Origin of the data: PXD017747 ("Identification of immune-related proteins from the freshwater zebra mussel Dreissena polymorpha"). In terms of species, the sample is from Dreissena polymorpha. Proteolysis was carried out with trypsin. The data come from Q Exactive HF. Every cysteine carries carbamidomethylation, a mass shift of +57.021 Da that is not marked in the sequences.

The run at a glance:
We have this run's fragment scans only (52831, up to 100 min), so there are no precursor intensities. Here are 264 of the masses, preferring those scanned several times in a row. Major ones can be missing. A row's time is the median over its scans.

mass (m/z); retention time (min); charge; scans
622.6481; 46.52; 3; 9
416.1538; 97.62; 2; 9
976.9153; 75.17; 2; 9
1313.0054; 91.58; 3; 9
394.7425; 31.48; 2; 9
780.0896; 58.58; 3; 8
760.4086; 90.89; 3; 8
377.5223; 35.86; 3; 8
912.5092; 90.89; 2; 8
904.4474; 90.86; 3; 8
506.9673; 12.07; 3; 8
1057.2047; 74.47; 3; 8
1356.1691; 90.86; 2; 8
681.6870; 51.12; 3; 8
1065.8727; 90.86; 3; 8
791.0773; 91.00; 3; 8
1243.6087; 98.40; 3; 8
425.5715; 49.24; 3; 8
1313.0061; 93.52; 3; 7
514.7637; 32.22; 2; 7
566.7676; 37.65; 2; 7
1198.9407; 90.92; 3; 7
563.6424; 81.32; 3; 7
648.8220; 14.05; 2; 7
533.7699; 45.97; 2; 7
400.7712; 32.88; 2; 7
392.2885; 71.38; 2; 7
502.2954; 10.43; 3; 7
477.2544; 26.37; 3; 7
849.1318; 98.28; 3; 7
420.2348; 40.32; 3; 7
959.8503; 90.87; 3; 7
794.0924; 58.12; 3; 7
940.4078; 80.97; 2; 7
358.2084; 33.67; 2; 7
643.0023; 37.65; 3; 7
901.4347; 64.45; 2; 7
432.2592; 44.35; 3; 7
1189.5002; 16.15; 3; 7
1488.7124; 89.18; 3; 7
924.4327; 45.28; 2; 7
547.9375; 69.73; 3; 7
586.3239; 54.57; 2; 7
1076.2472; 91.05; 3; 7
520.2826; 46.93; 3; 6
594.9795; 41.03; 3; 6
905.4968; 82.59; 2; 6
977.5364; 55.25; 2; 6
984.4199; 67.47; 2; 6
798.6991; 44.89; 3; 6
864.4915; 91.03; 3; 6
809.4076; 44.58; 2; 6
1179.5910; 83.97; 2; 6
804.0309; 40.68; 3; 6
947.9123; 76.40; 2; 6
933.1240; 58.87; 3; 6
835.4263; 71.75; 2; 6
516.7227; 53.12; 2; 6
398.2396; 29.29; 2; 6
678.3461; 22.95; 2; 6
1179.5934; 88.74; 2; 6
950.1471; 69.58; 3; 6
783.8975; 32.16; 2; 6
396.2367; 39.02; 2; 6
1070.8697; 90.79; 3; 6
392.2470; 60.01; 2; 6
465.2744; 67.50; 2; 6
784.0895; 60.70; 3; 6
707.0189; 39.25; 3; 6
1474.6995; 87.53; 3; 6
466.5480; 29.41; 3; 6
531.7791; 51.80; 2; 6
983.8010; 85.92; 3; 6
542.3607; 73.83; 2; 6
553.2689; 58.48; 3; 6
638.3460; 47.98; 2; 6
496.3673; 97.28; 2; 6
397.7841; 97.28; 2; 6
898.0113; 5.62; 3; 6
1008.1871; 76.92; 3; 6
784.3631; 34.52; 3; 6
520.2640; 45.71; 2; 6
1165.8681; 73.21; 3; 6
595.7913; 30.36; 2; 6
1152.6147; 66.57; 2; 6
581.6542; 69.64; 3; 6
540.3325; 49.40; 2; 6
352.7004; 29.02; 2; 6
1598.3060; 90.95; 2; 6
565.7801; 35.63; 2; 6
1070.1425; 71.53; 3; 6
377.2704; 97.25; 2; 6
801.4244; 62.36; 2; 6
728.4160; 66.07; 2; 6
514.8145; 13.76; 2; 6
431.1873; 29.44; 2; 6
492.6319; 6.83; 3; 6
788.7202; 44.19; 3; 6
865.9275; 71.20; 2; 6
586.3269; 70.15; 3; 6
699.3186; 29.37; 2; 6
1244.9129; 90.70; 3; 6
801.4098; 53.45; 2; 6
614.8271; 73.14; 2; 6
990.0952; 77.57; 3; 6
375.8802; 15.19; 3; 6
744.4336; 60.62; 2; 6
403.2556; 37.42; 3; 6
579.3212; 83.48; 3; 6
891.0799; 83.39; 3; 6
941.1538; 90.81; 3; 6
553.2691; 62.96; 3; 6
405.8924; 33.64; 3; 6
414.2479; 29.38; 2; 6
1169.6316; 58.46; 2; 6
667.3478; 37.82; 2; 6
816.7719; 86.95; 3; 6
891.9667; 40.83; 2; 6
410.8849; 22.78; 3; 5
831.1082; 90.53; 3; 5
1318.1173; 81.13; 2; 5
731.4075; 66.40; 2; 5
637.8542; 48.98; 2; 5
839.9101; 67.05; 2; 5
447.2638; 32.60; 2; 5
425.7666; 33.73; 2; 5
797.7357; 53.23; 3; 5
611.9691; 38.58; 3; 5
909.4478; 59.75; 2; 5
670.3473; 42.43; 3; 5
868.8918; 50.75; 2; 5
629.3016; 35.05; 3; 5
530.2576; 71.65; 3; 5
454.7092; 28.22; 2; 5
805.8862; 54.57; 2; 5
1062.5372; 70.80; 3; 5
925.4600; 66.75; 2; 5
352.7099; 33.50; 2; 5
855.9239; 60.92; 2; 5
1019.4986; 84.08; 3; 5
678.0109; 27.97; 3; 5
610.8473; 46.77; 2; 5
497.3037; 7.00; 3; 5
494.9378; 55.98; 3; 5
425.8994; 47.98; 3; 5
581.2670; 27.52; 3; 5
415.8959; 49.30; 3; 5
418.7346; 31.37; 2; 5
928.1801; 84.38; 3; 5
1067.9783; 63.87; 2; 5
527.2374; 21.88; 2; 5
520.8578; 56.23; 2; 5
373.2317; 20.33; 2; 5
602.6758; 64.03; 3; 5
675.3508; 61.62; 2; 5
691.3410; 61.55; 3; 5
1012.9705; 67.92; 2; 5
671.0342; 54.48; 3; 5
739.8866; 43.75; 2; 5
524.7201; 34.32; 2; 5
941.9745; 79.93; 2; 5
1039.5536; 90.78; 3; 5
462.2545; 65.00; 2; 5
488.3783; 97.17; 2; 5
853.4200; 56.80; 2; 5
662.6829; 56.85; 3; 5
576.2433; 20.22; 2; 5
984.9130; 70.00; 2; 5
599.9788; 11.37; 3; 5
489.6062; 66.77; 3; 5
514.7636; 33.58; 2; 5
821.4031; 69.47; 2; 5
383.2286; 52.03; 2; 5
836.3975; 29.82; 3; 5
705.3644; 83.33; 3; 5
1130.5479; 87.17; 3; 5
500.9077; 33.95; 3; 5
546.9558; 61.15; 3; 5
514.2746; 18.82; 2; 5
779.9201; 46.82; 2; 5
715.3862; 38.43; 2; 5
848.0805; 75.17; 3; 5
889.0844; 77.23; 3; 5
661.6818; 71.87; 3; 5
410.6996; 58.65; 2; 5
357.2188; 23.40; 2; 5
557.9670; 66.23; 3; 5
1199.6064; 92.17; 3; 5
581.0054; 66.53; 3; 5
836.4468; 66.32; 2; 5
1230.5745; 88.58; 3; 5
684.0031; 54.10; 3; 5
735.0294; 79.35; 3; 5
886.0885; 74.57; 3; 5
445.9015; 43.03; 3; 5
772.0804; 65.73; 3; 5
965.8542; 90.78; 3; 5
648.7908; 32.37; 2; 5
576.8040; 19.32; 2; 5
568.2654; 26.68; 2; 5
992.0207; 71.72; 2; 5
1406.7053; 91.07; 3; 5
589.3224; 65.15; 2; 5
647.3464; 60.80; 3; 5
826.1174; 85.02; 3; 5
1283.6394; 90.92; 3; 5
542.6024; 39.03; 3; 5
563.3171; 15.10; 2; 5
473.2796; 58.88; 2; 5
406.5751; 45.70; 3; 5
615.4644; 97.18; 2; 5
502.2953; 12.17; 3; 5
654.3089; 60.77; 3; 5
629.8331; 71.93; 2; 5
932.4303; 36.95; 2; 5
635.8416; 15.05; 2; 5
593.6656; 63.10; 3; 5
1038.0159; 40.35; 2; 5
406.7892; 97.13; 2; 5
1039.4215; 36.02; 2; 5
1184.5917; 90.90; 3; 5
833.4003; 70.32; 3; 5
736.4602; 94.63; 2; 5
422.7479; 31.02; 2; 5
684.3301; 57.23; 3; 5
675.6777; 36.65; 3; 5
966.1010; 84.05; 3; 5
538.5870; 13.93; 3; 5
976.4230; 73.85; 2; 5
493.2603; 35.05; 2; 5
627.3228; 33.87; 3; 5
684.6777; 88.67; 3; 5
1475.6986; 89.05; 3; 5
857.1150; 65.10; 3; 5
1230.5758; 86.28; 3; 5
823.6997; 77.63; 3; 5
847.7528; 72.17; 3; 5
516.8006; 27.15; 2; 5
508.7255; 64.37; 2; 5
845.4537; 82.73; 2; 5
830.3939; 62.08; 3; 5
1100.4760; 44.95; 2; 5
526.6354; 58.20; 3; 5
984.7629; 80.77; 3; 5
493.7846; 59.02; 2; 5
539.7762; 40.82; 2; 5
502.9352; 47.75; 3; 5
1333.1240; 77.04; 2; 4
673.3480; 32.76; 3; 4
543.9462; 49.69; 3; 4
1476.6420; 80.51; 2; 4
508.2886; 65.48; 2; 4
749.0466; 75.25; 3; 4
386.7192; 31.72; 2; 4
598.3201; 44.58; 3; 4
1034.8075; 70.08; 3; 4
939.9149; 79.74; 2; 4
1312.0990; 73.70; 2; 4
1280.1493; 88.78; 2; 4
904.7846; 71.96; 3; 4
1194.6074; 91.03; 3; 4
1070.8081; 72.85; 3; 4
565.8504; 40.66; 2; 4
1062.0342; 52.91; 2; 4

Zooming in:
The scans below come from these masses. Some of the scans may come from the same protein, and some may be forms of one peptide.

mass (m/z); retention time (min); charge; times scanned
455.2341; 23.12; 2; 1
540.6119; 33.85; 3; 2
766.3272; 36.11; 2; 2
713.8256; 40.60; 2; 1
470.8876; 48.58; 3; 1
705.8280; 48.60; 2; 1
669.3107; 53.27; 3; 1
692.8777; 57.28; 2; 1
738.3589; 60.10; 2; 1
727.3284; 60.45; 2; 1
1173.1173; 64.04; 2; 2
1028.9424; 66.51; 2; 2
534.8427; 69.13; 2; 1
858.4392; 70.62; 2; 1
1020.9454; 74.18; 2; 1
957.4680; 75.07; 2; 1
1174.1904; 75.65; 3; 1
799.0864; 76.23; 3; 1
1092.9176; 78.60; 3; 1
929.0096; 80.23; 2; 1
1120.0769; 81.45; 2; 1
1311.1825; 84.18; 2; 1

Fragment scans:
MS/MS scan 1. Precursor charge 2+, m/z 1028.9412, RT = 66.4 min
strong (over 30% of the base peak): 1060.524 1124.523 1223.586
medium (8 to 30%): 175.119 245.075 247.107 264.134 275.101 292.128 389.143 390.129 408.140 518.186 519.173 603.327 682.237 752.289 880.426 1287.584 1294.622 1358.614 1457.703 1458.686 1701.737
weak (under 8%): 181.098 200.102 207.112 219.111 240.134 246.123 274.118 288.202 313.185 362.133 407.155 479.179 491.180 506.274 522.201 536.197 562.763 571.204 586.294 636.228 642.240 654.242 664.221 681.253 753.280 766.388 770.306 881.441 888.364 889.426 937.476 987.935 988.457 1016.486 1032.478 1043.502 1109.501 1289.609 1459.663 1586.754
Proposed sequence: QYDEYAYPM(ox)NYPSMLR, probability 99%
Protein: Lipoxygenase domain-containing protein (DPMN_013206, A0A9D4S276)
Fragment matches: 175.119 y1 | 288.202 y2 | 506.274 y4 | 603.327 y5 | 766.388 y6 | 880.426 y7 | 1124.523 y9 | 562.763 y9++ | 1287.584 y10 | 1358.614 y11 | 292.128 b2 | 407.155 b3 | 536.197 b4 | 586.294 y5-NH3 | 1060.524 y9-CH4SO | 1223.586 y10-CH4SO | 1294.622 y11-CH4SO | 274.118 b2-H2O | 275.101 b2-NH3 | 389.143 b3-H2O | 390.129 b3-NH3 | 518.186 b4-H2O | 519.173 b4-NH3 | 681.253 b5-H2O | 682.237 b5-NH3 | 752.289 b6-H2O | 264.134 a2 | 245.075 internal-DE | 408.140 internal-YDE | 479.179 internal-DEYA | 522.201 internal-YPM(ox)N | 571.204 internal-YDEY

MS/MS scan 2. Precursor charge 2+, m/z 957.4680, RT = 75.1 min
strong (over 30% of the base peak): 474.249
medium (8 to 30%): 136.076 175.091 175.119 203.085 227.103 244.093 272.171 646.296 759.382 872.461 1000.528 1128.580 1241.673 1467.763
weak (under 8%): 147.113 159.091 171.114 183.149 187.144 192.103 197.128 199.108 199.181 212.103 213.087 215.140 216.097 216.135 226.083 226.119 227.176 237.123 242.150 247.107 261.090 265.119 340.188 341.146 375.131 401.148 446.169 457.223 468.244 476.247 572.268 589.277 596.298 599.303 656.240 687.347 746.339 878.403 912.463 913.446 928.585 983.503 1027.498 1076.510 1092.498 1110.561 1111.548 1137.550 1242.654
Proposed sequence: AMENPEIQQILGDPAMR via the M+1 peak, probability 99%
Protein: Stress-induced-phosphoprotein 1 (DPMN_087731, A0A9D4KSW9)
Fragment matches: 175.119 y1 | 474.249 y4 | 589.277 y5 | 646.296 y6 | 759.382 y7 | 872.461 y8 | 1000.528 y9 | 1128.580 y10 | 1241.673 y11 | 1467.763 y13 | 203.085 b2 | 446.169 b4 | 457.223 y4-NH3 | 983.503 y9-NH3 | 1110.561 y10-H2O | 1111.548 y10-NH3 | 175.091 a2 | 171.114 internal-LG | 199.108 internal-PE-CO | 199.181 internal-IL-CO | 212.103 internal-NP | 213.087 internal-DP | 216.097 internal-EN-CO | 226.083 internal-EN-H2O | 227.103 internal-PE | 227.176 internal-IL | 242.150 internal-IQ | 244.093 internal-EN | 261.090 internal-ME | 340.188 internal-PEI | 341.146 internal-ENP | 375.131 internal-MEN | 468.244 internal-PEIQ

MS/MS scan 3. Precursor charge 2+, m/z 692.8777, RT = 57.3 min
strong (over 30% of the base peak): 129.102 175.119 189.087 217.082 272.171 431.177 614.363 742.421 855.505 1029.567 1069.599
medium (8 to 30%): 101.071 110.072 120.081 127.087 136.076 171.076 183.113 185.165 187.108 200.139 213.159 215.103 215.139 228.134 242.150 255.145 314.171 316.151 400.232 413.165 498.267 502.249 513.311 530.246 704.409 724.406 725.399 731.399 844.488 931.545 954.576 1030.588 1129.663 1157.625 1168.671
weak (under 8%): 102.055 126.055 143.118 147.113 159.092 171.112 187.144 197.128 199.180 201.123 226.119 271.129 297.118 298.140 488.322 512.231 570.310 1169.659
Proposed sequence: SEVDVIQTIQPR, probability 99%
Protein: Lipoxygenase domain-containing protein (DPMN_013206, A0A9D4S276)
Fragment matches: 175.119 y1 | 272.171 y2 | 400.232 y3 | 513.311 y4 | 614.363 y5 | 742.421 y6 | 855.505 y7 | 954.576 y8 | 1069.599 y9 | 1168.671 y10 | 217.082 b2 | 316.151 b3 | 431.177 b4 | 530.246 b5 | 255.145 y2-NH3 | 724.406 y6-H2O | 725.399 y6-NH3 | 298.140 b3-H2O | 413.165 b4-H2O | 512.231 b5-H2O | 189.087 a2 | 502.249 a5 | 185.165 internal-VI-CO | 187.108 internal-VD-CO | 187.144 internal-TI-CO | 197.128 internal-TI-H2O | 213.159 internal-VI | 215.103 internal-VD | 215.139 internal-TI | 226.119 internal-QP | 242.150 internal-IQ | 314.171 internal-VDV | 101.071 imm(Q) | 102.055 imm(E)

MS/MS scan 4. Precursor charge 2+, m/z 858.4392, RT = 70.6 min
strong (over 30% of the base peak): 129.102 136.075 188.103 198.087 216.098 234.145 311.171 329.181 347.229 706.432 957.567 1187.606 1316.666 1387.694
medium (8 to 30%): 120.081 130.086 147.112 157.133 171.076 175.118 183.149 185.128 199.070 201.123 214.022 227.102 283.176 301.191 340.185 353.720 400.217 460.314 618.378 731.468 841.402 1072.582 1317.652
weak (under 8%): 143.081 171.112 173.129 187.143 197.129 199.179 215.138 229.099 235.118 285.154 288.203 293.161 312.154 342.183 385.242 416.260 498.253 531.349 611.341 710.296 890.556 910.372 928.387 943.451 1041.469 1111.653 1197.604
Proposed sequence: NTLAEDDPELSAIISK, probability 99%
Protein: Serine hydroxymethyltransferase (DPMN_127942, A0A9D4JZN4)
Fragment matches: 147.112 y1 | 234.145 y2 | 347.229 y3 | 460.314 y4 | 531.349 y5 | 618.378 y6 | 731.468 y7 | 957.567 y9 | 1072.582 y10 | 1187.606 y11 | 1316.666 y12 | 1387.694 y13 | 216.098 b2 | 329.181 b3 | 400.217 b4 | 129.102 y1-H2O | 130.086 y1-NH3 | 198.087 b2-H2O | 199.070 b2-NH3 | 311.171 b3-H2O | 312.154 b3-NH3 | 188.103 a2 | 301.191 a3 | 157.133 internal-LA-CO | 173.129 internal-LS-CO | 185.128 internal-LA | 187.143 internal-TL-CO | 197.129 internal-TL-H2O | 201.123 internal-LS | 215.138 internal-TL | 227.102 internal-PE | 340.185 internal-PEL | 385.242 internal-LSAI | 498.253 internal-PELSA | 611.341 internal-PELSAI

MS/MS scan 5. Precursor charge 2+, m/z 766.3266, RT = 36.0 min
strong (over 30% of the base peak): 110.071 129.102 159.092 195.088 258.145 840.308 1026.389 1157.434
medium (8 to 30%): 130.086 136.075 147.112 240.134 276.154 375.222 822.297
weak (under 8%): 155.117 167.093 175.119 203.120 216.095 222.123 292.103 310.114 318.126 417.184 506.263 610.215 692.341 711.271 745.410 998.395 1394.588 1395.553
Proposed sequence: HGDGENTEWMVEK, probability 99%
Protein: Lipoxygenase domain-containing protein (DPMN_013206, A0A9D4S276)
Fragment matches: 147.112 y1 | 276.154 y2 | 375.222 y3 | 506.263 y4 | 692.341 y5 | 1394.588 y12 | 195.088 b2 | 310.114 b3 | 610.215 b6 | 711.271 b7 | 840.308 b8 | 1026.389 b9 | 1157.434 b10 | 129.102 y1-H2O | 130.086 y1-NH3 | 258.145 y2-H2O | 292.103 b3-H2O | 822.297 b8-H2O | 167.093 a2 | 998.395 a9 | 216.095 internal-NT | 318.126 internal-WM | 110.071 imm(H) | 159.092 imm(W)

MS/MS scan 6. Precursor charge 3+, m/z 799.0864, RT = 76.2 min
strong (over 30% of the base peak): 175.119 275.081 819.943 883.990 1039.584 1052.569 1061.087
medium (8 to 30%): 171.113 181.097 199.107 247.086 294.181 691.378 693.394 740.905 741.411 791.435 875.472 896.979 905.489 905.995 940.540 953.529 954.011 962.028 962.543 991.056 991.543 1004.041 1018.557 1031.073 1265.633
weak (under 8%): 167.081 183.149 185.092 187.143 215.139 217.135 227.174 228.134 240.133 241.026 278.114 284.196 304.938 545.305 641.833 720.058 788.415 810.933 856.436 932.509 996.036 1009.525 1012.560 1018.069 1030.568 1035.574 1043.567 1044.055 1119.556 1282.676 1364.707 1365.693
Proposed sequence: NCPTIK(carb)GTVVCSPIALFYRR, probability 80%; none of these, probability 20%
Protein: Lipoxygenase domain-containing protein (DPMN_013206, A0A9D4S276), if the peptide is right
Fragment matches: 175.119 y1 | 1282.676 y10 | 641.833 y10++ | 691.378 y11++ | 740.905 y12++ | 791.435 y13++ | 819.943 y14++ | 905.489 y15++ | 962.028 y16++ | 1012.560 y17++ | 1061.087 y18++ | 275.081 b2 | 1265.633 y10-NH3 | 1364.707 y11-NH3 | 810.933 y14-H2O++ | 896.979 y15-NH3++ | 953.529 y16-NH3++ | 1004.041 y17-NH3++ | 1052.569 y18-NH3++ | 247.086 a2 | 167.081 internal-SP-H2O | 171.113 internal-PT-CO | 181.097 internal-PT-H2O | 185.092 internal-SP | 187.143 internal-TI-CO | 199.107 internal-PT | 215.139 internal-TI | 741.411 y12++ M+1 | 905.995 y15++ M+1

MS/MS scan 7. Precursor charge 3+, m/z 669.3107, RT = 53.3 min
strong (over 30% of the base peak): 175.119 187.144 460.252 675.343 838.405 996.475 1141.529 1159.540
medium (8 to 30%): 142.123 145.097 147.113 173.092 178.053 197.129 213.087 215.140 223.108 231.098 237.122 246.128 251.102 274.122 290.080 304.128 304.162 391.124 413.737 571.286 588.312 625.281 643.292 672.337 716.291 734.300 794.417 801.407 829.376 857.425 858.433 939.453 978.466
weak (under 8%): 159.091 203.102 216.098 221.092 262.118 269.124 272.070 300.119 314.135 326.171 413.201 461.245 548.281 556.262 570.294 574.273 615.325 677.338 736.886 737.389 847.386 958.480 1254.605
Proposed sequence: ITETECIYGTYSQGVER, probability 99%
Protein: Lipoxygenase domain-containing protein (DPMN_013206, A0A9D4S276)
Fragment matches: 175.119 y1 | 304.162 y2 | 460.252 y4 | 588.312 y5 | 675.343 y6 | 838.405 y7 | 939.453 y8 | 996.475 y9 | 1159.540 y10 | 215.140 b2 | 574.273 b5 | 734.300 b6 | 847.386 b7 | 571.286 y5-NH3 | 978.466 y9-H2O | 1141.529 y10-H2O | 1254.605 y11-H2O | 197.129 b2-H2O | 326.171 b3-H2O | 556.262 b5-H2O | 716.291 b6-H2O | 829.376 b7-H2O | 187.144 a2 | 203.102 internal-TE-CO | 213.087 internal-TE-H2O | 216.098 internal-SQ | 221.092 internal-YG | 223.108 internal-YS-CO | 231.098 internal-TE | 246.128 internal-CI-CO | 251.102 internal-YS | 272.070 internal-EC-H2O | 274.122 internal-CI | 290.080 internal-EC

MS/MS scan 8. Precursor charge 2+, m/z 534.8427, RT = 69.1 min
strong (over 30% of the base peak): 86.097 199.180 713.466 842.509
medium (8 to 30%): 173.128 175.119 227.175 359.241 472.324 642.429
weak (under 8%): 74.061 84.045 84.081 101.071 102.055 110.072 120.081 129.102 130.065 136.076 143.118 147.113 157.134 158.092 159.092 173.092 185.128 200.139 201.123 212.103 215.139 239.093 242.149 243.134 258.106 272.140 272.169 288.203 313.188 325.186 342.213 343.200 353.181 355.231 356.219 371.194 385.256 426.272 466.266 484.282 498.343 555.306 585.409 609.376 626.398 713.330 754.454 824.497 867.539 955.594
Proposed sequence: LLEAGIIAIR, probability 99%
Protein: Stress-induced-phosphoprotein 1 (DPMN_087731, A0A9D4KSW9)
Fragment matches: 175.119 y1 | 288.203 y2 | 359.241 y3 | 472.324 y4 | 585.409 y5 | 642.429 y6 | 713.466 y7 | 842.509 y8 | 955.594 y9 | 227.175 b2 | 356.219 b3 | 484.282 b5 | 158.092 y1-NH3 | 342.213 y3-NH3 | 824.497 y8-H2O | 466.266 b5-H2O | 199.180 a2 | 157.134 internal-IA-CO | 185.128 internal-IA | 215.139 internal-LE-CO | 242.149 internal-AGI | 243.134 internal-LE | 258.106 internal-EAG | 355.231 internal-AGII | 371.194 internal-LEAG | 84.045 imm(E-H2O) | 86.097 imm(L/I) | 102.055 imm(E)

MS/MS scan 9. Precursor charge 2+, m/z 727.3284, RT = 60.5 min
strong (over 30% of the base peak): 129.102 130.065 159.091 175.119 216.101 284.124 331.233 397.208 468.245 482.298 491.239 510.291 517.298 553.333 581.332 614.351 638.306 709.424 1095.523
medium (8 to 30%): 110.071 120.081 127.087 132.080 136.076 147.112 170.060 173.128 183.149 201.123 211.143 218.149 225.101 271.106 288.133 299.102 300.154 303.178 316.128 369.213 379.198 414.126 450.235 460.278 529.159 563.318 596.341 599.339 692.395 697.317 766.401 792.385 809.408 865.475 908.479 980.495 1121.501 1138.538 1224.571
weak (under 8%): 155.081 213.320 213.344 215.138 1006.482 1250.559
Proposed sequence: WEDDVK(carb)FGMQR, probability 85%; none of these, probability 15%
Protein: Lipoxygenase domain-containing protein (DPMN_013206, A0A9D4S276)
Fragment matches: 175.119 y1 | 303.178 y2 | 491.239 y4 | 638.306 y5 | 809.408 y6 | 908.479 y7 | 1138.538 y9 | 316.128 b2 | 792.385 y6-NH3 | 1006.482 y8-NH3 | 1121.501 y9-NH3 | 1250.559 y10-NH3 | 288.133 a2 | 120.081 imm(F) | 159.091 imm(W)

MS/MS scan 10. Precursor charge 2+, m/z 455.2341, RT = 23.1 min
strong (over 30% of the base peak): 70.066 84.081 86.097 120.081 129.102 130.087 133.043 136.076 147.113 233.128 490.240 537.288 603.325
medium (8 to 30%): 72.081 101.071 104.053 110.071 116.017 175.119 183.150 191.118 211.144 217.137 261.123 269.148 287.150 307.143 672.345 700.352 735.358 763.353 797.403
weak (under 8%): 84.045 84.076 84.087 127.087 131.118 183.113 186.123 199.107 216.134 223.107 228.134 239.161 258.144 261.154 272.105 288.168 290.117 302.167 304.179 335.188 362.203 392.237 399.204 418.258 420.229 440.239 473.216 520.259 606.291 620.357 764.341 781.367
Proposed sequence: FRADLCK, probability 90%
Protein: Lipoxygenase domain-containing protein (DPMN_013206, A0A9D4S276)
Fragment matches: 147.113 y1 | 307.143 y2 | 420.229 y3 | 606.291 y5 | 304.179 b2 | 490.240 b4 | 603.325 b5 | 302.167 b5++ | 763.353 b6 | 129.102 y1-H2O | 130.087 y1-NH3 | 290.117 y2-NH3 | 287.150 b2-NH3 | 473.216 b4-NH3 | 735.358 a6 | 84.081 imm(K-NH3) | 86.097 imm(L/I) | 120.081 imm(F) | 133.043 imm(C(cam))

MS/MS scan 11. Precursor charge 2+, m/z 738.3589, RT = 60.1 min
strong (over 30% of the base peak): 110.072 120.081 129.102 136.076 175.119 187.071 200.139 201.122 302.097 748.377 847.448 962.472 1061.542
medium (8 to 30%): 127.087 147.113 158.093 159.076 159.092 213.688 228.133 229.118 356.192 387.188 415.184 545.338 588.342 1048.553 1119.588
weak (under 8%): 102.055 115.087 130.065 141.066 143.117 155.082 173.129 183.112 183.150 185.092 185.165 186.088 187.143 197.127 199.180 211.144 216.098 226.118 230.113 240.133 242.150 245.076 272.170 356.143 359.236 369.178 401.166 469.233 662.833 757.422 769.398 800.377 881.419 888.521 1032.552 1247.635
Proposed sequence: GEDIVDVCSAAALR, probability 99%
Protein: TAR DNA-binding protein 43 (DPMN_124095, A0A9D4JTI7)
Fragment matches: 175.119 y1 | 359.236 y3 | 588.342 y6 | 748.377 y7 | 847.448 y8 | 962.472 y9 | 1061.542 y10 | 187.071 b2 | 302.097 b3 | 415.184 b4 | 158.093 y1-NH3 | 159.076 a2 | 387.188 a4 | 201.122 internal-DI-CO | 229.118 internal-DI | 230.113 internal-SAA | 245.076 internal-ED | 102.055 imm(E)

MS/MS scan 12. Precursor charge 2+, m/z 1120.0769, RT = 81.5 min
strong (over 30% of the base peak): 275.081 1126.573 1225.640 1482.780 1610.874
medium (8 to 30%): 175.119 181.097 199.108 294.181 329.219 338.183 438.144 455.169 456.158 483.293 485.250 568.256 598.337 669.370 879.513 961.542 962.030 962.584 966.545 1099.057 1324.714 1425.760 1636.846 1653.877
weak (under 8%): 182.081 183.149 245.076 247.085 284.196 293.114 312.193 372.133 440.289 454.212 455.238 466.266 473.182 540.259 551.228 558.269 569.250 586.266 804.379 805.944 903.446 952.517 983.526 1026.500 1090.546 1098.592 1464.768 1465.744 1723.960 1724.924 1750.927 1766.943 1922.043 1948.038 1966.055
Proposed sequence: NCPTIK(carb)GTVVCSPIALFYR, probability 90%
Protein: Lipoxygenase domain-containing protein (DPMN_013206, A0A9D4S276)
Fragment matches: 175.119 y1 | 338.183 y2 | 485.250 y3 | 598.337 y4 | 669.370 y5 | 879.513 y7 | 966.545 y8 | 1126.573 y9 | 1225.640 y10 | 1324.714 y11 | 1425.760 y12 | 1482.780 y13 | 1653.877 y14 | 1766.943 y15 | 275.081 b2 | 372.133 b3 | 473.182 b4 | 586.266 b5 | 1464.768 y13-H2O | 1465.744 y13-NH3 | 1636.846 y14-NH3 | 1948.038 y17-NH3 | 455.169 b4-H2O | 456.158 b4-NH3 | 568.256 b5-H2O | 247.085 a2 | 558.269 a5 | 181.097 internal-PT-H2O | 199.108 internal-PT | 294.181 internal-PTI-H2O | 312.193 internal-PTI | 483.293 internal-PTIK(carb)

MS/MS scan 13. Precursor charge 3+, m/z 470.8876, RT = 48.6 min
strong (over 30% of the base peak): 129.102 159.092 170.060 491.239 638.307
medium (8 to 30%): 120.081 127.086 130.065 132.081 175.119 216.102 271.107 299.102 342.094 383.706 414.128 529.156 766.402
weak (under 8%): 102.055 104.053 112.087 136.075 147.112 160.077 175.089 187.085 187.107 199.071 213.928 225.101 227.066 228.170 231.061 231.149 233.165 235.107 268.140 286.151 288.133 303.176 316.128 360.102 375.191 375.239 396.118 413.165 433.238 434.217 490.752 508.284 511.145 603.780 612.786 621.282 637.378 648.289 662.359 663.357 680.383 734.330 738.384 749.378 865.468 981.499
Relative to scan 9, this peptide measures about 43.00 Da lighter. The peaks in common include scan 9's b2, y1, y2, y4 and y5. Moved by the same mass: scan 9's y6 to 766.402, y7 to 865.468.
Proposed sequence: WEDDVKFGMQR, probability 99%
Protein: Lipoxygenase domain-containing protein (DPMN_013206, A0A9D4S276)
Fragment matches: 175.119 y1 | 303.176 y2 | 434.217 y3 | 491.239 y4 | 638.307 y5 | 766.402 y6 | 383.706 y6++ | 865.468 y7 | 433.238 y7++ | 490.752 y8++ | 612.786 y10++ | 316.128 b2 | 286.151 y2-NH3 | 621.282 y5-NH3 | 749.378 y6-NH3 | 375.191 y6-NH3++ | 603.780 y10-H2O++ | 288.133 a2 | 228.170 internal-VK | 231.061 internal-DD | 342.094 internal-EDD-H2O | 360.102 internal-EDD | 375.239 internal-VKF | 102.055 imm(E) | 104.053 imm(M) | 112.087 imm(R-NH3) | 120.081 imm(F) | 159.092 imm(W)

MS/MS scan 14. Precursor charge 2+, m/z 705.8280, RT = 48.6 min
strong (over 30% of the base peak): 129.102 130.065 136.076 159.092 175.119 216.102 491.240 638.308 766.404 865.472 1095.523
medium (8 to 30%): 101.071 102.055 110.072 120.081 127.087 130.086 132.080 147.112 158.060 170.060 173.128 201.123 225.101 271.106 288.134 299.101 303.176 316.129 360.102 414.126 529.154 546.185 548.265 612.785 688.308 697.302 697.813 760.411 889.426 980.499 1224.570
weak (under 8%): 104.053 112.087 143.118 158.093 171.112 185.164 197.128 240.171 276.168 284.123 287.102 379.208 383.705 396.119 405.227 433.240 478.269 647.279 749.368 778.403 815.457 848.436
The same neutral mass as scan 13, at another charge and at about the same time. Recurring here: scan 13's y2, y4, y5, y6, y6++, y7, y7++ and y10++.
Proposed sequence: WEDDVKFGMQR, probability 99%
Protein: Lipoxygenase domain-containing protein (DPMN_013206, A0A9D4S276)
Fragment matches: 175.119 y1 | 303.176 y2 | 491.240 y4 | 638.308 y5 | 766.404 y6 | 383.705 y6++ | 865.472 y7 | 433.240 y7++ | 980.499 y8 | 1095.523 y9 | 548.265 y9++ | 1224.570 y10 | 612.785 y10++ | 316.129 b2 | 546.185 b4 | 158.093 y1-NH3 | 288.134 a2 | 360.102 internal-EDD | 101.071 imm(Q) | 102.055 imm(E) | 104.053 imm(M) | 112.087 imm(R-NH3) | 120.081 imm(F) | 159.092 imm(W)

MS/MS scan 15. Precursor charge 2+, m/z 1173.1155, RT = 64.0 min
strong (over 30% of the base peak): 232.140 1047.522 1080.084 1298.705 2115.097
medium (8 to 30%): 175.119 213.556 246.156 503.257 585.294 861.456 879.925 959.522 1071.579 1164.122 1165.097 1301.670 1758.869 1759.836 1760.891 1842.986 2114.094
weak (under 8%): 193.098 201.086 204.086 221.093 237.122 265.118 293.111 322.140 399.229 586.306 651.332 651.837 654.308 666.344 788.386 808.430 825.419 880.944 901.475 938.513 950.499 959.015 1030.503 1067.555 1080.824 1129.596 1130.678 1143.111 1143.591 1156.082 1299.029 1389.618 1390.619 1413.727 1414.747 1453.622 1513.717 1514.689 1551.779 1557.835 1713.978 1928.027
Proposed sequence: ADLERPIHDGGLGILGVEGVDGR, probability 99%
Protein: a variant or close relative of Lipoxygenase domain-containing protein (DPMN_013206, A0A9D4S276)
Fragment matches: 175.119 y1 | 232.140 y2 | 503.257 y5 | 788.386 y8 | 901.475 y9 | 1071.579 y11 | 1298.705 y14 | 1413.727 y15 | 959.015 y19++ | 1080.084 y21++ | 585.294 b5 | 1047.522 b9 | 666.344 b13++ | 1557.835 b15 | 1842.986 b18 | 950.499 b19++ | 2114.094 b21 | 1030.503 b9-NH3 | 1164.122 precursor-H2O++ | 959.522 y19++ M+1 | 2115.097 b21 M+1

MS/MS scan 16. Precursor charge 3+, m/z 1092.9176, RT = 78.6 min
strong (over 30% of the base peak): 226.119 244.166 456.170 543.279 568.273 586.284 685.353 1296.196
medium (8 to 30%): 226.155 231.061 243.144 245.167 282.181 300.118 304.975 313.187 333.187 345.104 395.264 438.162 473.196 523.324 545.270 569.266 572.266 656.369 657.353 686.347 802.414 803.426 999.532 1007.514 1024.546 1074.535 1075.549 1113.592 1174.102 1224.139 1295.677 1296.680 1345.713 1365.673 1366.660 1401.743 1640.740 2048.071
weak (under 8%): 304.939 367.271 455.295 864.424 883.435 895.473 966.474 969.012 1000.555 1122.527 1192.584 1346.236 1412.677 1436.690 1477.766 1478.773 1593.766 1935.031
Proposed sequence: N(deam)DNKIVPIAIQLFQDKAHDNPVFLPSDPK via the M+2 peak, probability 85%; none of these, probability 15%
Protein: Lipoxygenase domain-containing protein (DPMN_013206, A0A9D4S276)
Fragment matches: 244.166 y2 | 543.279 y5 | 656.369 y6 | 803.426 y7 | 999.532 y9 | 1113.592 y10 | 1365.673 y12 | 1436.690 y13 | 1295.677 y23++ | 1401.743 y25++ | 231.061 b2 | 345.104 b3 | 473.196 b4 | 586.284 b5 | 685.353 b6 | 895.473 b8 | 226.155 y2-H2O | 456.170 b4-NH3 | 568.273 b5-H2O | 569.266 b5-NH3 | 657.353 a6 | 243.144 internal-NK | 282.181 internal-PIA | 300.118 internal-PSD | 313.187 internal-AIQ | 395.264 internal-PIAI | 455.295 internal-NKIV | 523.324 internal-PIAIQ | 245.167 y2 M+1

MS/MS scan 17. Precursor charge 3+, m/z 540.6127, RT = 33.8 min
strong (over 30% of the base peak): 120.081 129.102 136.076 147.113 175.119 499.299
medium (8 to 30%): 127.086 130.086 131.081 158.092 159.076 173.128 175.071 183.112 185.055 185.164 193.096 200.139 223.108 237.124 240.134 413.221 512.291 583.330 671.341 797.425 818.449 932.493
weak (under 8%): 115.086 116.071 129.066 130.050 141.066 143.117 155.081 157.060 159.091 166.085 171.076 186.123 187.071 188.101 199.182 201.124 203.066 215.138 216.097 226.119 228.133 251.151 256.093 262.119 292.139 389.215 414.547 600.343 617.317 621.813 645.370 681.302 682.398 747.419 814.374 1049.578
Proposed sequence: NTTAGDKNAFTPGGLR, probability 90%
Protein: Serine hydroxymethyltransferase (DPMN_127942, A0A9D4JZN4)
Fragment matches: 175.119 y1 | 499.299 y5 | 600.343 y6 | 747.419 y7 | 818.449 y8 | 932.493 y9 | 216.097 b2 | 158.092 y1-NH3 | 583.330 y6-NH3 | 188.101 a2 | 228.133 internal-GGL | 120.081 imm(F)

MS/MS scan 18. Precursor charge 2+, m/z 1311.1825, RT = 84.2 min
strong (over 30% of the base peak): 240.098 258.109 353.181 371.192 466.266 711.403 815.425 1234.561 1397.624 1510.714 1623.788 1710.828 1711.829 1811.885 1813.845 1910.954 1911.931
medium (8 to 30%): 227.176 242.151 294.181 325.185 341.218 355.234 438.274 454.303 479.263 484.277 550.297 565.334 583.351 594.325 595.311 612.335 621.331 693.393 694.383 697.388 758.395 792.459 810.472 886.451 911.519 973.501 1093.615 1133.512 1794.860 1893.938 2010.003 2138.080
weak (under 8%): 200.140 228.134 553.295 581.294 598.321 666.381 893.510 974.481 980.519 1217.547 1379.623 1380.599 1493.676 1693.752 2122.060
Proposed sequence: EQLIQVVTSIIYTCSAGHAAANFK, probability 90%
Protein: Lipoxygenase domain-containing protein (DPMN_013206, A0A9D4S276)
Fragment matches: 294.181 y2 | 479.263 y4 | 550.297 y5 | 621.331 y6 | 758.395 y7 | 815.425 y8 | 886.451 y9 | 1133.512 y11 | 1234.561 y12 | 1397.624 y13 | 1510.714 y14 | 1623.788 y15 | 1710.828 y16 | 1811.885 y17 | 1910.954 y18 | 2010.003 y19 | 2138.080 y20 | 258.109 b2 | 371.192 b3 | 484.277 b4 | 612.335 b5 | 711.403 b6 | 810.472 b7 | 911.519 b8 | 1217.547 y12-NH3 | 1379.623 y13-H2O | 1380.599 y13-NH3 | 1493.676 y14-NH3 | 1794.860 y17-NH3 | 240.098 b2-H2O | 353.181 b3-H2O | 466.266 b4-H2O | 594.325 b5-H2O | 595.311 b5-NH3 | 693.393 b6-H2O | 694.383 b6-NH3 | 792.459 b7-H2O | 893.510 b8-H2O | 1093.615 b10-H2O | 200.140 internal-QV-CO | 227.176 internal-LI | 228.134 internal-QV | 242.151 internal-QL | 341.218 internal-IQV | 355.234 internal-QLI | 454.303 internal-LIQV | 1711.829 y16 M+1

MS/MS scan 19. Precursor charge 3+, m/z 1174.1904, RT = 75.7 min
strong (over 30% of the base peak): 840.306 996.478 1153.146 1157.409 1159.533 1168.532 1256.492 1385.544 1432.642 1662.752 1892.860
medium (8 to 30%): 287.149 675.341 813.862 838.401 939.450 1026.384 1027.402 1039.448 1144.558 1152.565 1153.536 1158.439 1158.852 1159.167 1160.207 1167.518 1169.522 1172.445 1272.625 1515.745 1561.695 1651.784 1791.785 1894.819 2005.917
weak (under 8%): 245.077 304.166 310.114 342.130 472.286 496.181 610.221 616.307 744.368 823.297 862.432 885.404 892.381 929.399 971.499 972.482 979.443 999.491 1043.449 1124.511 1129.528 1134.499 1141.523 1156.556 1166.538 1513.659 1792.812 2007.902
Proposed sequence: HGDGENTEWMVEKITETECIYGTYSQGVER via the M+2 peak, probability 99%
Protein: Lipoxygenase domain-containing protein (DPMN_013206, A0A9D4S276)
Fragment matches: 304.166 y2 | 675.341 y6 | 838.401 y7 | 939.450 y8 | 996.478 y9 | 1159.533 y10 | 1272.625 y11 | 1432.642 y12 | 1561.695 y13 | 1662.752 y14 | 1791.785 y15 | 1892.860 y16 | 2005.917 y17 | 310.114 b3 | 496.181 b5 | 610.221 b6 | 840.306 b8 | 1026.384 b9 | 1157.409 b10 | 1256.492 b11 | 1385.544 b12 | 1513.659 b13 | 813.862 b14++ | 979.443 b17++ | 1141.523 y10-H2O | 823.297 b8-NH3 | 1167.518 precursor-H2O+++

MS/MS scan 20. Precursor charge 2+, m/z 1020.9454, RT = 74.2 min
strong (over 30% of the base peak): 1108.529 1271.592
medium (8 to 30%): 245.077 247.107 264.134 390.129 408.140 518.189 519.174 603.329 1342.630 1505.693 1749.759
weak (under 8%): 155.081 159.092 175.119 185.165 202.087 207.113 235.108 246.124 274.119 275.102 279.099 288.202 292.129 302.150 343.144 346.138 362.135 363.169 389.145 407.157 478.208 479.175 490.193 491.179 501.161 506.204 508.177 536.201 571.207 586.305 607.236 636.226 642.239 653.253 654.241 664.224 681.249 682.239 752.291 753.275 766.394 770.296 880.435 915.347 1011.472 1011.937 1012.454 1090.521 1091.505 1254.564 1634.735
Against scan 1, this peptide measures about 15.99 Da lighter. Shared peaks include scan 1's b2, b3, b4, y1, y2, y5, y6 and y7. Shifted by that mass: that scan's y9 to 1108.529, y10 to 1271.592, y11 to 1342.630.
Proposed sequence: QYDEYAYPMNYPSMLR, probability 99%
Protein: Lipoxygenase domain-containing protein (DPMN_013206, A0A9D4S276)
Fragment matches: 175.119 y1 | 288.202 y2 | 603.329 y5 | 766.394 y6 | 880.435 y7 | 1011.472 y8 | 1108.529 y9 | 1271.592 y10 | 1342.630 y11 | 1505.693 y12 | 1634.735 y13 | 1749.759 y14 | 292.129 b2 | 407.157 b3 | 536.201 b4 | 770.296 b6 | 586.305 y5-NH3 | 1090.521 y9-H2O | 1091.505 y9-NH3 | 1254.564 y10-NH3 | 274.119 b2-H2O | 275.102 b2-NH3 | 389.145 b3-H2O | 390.129 b3-NH3 | 518.189 b4-H2O | 519.174 b4-NH3 | 681.249 b5-H2O | 682.239 b5-NH3 | 752.291 b6-H2O | 753.275 b6-NH3 | 915.347 b7-H2O | 264.134 a2 | 1011.937 precursor-H2O++ | 207.113 internal-YA-CO | 235.108 internal-YA | 245.077 internal-DE | 279.099 internal-YD | 343.144 internal-PMN | 408.140 internal-YDE | 479.175 internal-DEYA | 506.204 internal-YPMN | 571.207 internal-YDEY

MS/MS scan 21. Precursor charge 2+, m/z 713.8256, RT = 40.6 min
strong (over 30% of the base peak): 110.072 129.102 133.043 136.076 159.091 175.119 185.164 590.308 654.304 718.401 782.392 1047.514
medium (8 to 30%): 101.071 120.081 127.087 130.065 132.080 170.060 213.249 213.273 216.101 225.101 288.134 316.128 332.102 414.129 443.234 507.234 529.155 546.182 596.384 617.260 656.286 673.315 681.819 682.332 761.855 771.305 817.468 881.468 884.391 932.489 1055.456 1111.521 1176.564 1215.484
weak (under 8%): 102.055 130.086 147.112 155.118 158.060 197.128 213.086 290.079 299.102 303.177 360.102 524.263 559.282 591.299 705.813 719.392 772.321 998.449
Against scan 14, the neutral mass is about 16.00 Da heavier. Recurring here: scan 14's b2, b4, y1 and y2. Moved by the same mass: that scan's y4 to 507.234, y5 to 654.304, y6 to 782.392, y7 to 881.468, y9 to 1111.521.
Proposed sequence: WEDDVKFGM(ox)QR, probability 99%
Protein: Lipoxygenase domain-containing protein (DPMN_013206, A0A9D4S276)
Fragment matches: 175.119 y1 | 303.177 y2 | 507.234 y4 | 654.304 y5 | 782.392 y6 | 881.468 y7 | 1111.521 y9 | 316.128 b2 | 546.182 b4 | 443.234 y4-CH4SO | 590.308 y5-CH4SO | 718.401 y6-CH4SO | 817.468 y7-CH4SO | 932.489 y8-CH4SO | 1176.564 y10-CH4SO | 288.134 a2 | 360.102 internal-EDD | 101.071 imm(Q) | 102.055 imm(E) | 120.081 imm(F) | 159.091 imm(W)

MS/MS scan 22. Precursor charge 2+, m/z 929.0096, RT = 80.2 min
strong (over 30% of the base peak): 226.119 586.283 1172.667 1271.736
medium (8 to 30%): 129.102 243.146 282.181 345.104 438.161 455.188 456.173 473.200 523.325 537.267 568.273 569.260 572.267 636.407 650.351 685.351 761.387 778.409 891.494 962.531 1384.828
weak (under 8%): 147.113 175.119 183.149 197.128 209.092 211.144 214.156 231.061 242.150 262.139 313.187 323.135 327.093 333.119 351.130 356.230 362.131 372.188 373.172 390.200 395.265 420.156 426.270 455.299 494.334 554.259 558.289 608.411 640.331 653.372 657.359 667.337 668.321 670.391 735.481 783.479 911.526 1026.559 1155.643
Proposed sequence: N(deam)DNKIVPIAIQLFQDK, probability 95%
Protein: Lipoxygenase domain-containing protein (DPMN_013206, A0A9D4S276)
Fragment matches: 147.113 y1 | 262.139 y2 | 390.200 y3 | 537.267 y4 | 650.351 y5 | 778.409 y6 | 891.494 y7 | 962.531 y8 | 1172.667 y10 | 1271.736 y11 | 1384.828 y12 | 231.061 b2 | 345.104 b3 | 473.200 b4 | 586.283 b5 | 685.351 b6 | 129.102 y1-H2O | 372.188 y3-H2O | 373.172 y3-NH3 | 761.387 y6-NH3 | 1155.643 y10-NH3 | 327.093 b3-H2O | 455.188 b4-H2O | 456.173 b4-NH3 | 568.273 b5-H2O | 569.260 b5-NH3 | 667.337 b6-H2O | 668.321 b6-NH3 | 558.289 a5 | 657.359 a6 | 183.149 internal-PI-CO | 197.128 internal-VP | 211.144 internal-PI | 214.156 internal-IQ-CO | 242.150 internal-IQ | 243.146 internal-NK | 282.181 internal-PIA | 313.187 internal-AIQ | 356.230 internal-NKI | 395.265 internal-PIAI | 426.270 internal-IAIQ | 455.299 internal-NKIV | 523.325 internal-PIAIQ | 636.407 internal-PIAIQL

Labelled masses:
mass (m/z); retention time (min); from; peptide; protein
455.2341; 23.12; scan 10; FRADLCK; Lipoxygenase domain-containing protein (A0A9D4S276)
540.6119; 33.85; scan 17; NTTAGDKNAFTPGGLR; Serine hydroxymethyltransferase (A0A9D4JZN4)
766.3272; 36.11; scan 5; HGDGENTEWMVEK; Lipoxygenase domain-containing protein (A0A9D4S276)
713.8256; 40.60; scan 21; WEDDVKFGM(ox)QR; Lipoxygenase domain-containing protein (A0A9D4S276)
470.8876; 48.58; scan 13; WEDDVKFGMQR; Lipoxygenase domain-containing protein (A0A9D4S276)
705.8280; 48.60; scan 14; WEDDVKFGMQR; Lipoxygenase domain-containing protein (A0A9D4S276)
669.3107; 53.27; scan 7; ITETECIYGTYSQGVER; Lipoxygenase domain-containing protein (A0A9D4S276)
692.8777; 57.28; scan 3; SEVDVIQTIQPR; Lipoxygenase domain-containing protein (A0A9D4S276)
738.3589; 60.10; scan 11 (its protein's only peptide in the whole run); GEDIVDVCSAAALR; TAR DNA-binding protein 43 (A0A9D4JTI7) (rests on one peptide)
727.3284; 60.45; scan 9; WEDDVK(carb)FGMQR; Lipoxygenase domain-containing protein (A0A9D4S276)
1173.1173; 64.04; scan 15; ADLERPIHDGGLGILGVEGVDGR; a variant or close relative of Lipoxygenase domain-containing protein (A0A9D4S276)
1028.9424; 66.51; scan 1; QYDEYAYPM(ox)NYPSMLR; Lipoxygenase domain-containing protein (A0A9D4S276)
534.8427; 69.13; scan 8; LLEAGIIAIR; Stress-induced-phosphoprotein 1 (A0A9D4KSW9)
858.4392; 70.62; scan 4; NTLAEDDPELSAIISK; Serine hydroxymethyltransferase (A0A9D4JZN4)
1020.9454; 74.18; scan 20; QYDEYAYPMNYPSMLR; Lipoxygenase domain-containing protein (A0A9D4S276)
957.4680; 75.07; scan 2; AMENPEIQQILGDPAMR via the M+1 peak; Stress-induced-phosphoprotein 1 (A0A9D4KSW9)
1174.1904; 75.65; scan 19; HGDGENTEWMVEKITETECIYGTYSQGVER via the M+2 peak; Lipoxygenase domain-containing protein (A0A9D4S276)
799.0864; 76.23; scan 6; NCPTIK(carb)GTVVCSPIALFYRR (uncertain); Lipoxygenase domain-containing protein (A0A9D4S276), if the peptide is right
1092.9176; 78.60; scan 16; N(deam)DNKIVPIAIQLFQDKAHDNPVFLPSDPK via the M+2 peak; Lipoxygenase domain-containing protein (A0A9D4S276)
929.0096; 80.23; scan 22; N(deam)DNKIVPIAIQLFQDK; Lipoxygenase domain-containing protein (A0A9D4S276)
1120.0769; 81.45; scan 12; NCPTIK(carb)GTVVCSPIALFYR; Lipoxygenase domain-containing protein (A0A9D4S276)
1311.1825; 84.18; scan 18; EQLIQVVTSIIYTCSAGHAAANFK; Lipoxygenase domain-containing protein (A0A9D4S276)

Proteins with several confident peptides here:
- Scans 1, 3, 5, 7, 9, 10, 12, 13, 14, 15, 16, 18, 19, 20, 21 and 22: 12 peptides of Lipoxygenase domain-containing protein (DPMN_013206, A0A9D4S276) or of its close relatives. Scan 6 may belong here too.
- Scans 2 and 8: 2 peptides of Stress-induced-phosphoprotein 1 (DPMN_087731, A0A9D4KSW9). These scans cover residues 115-131 and 160-169 of its 169 residues.
- Scans 4 and 17: 2 peptides of Serine hydroxymethyltransferase (DPMN_127942, A0A9D4JZN4). These scans cover residues 26-41 and 388-403 of its 482 residues.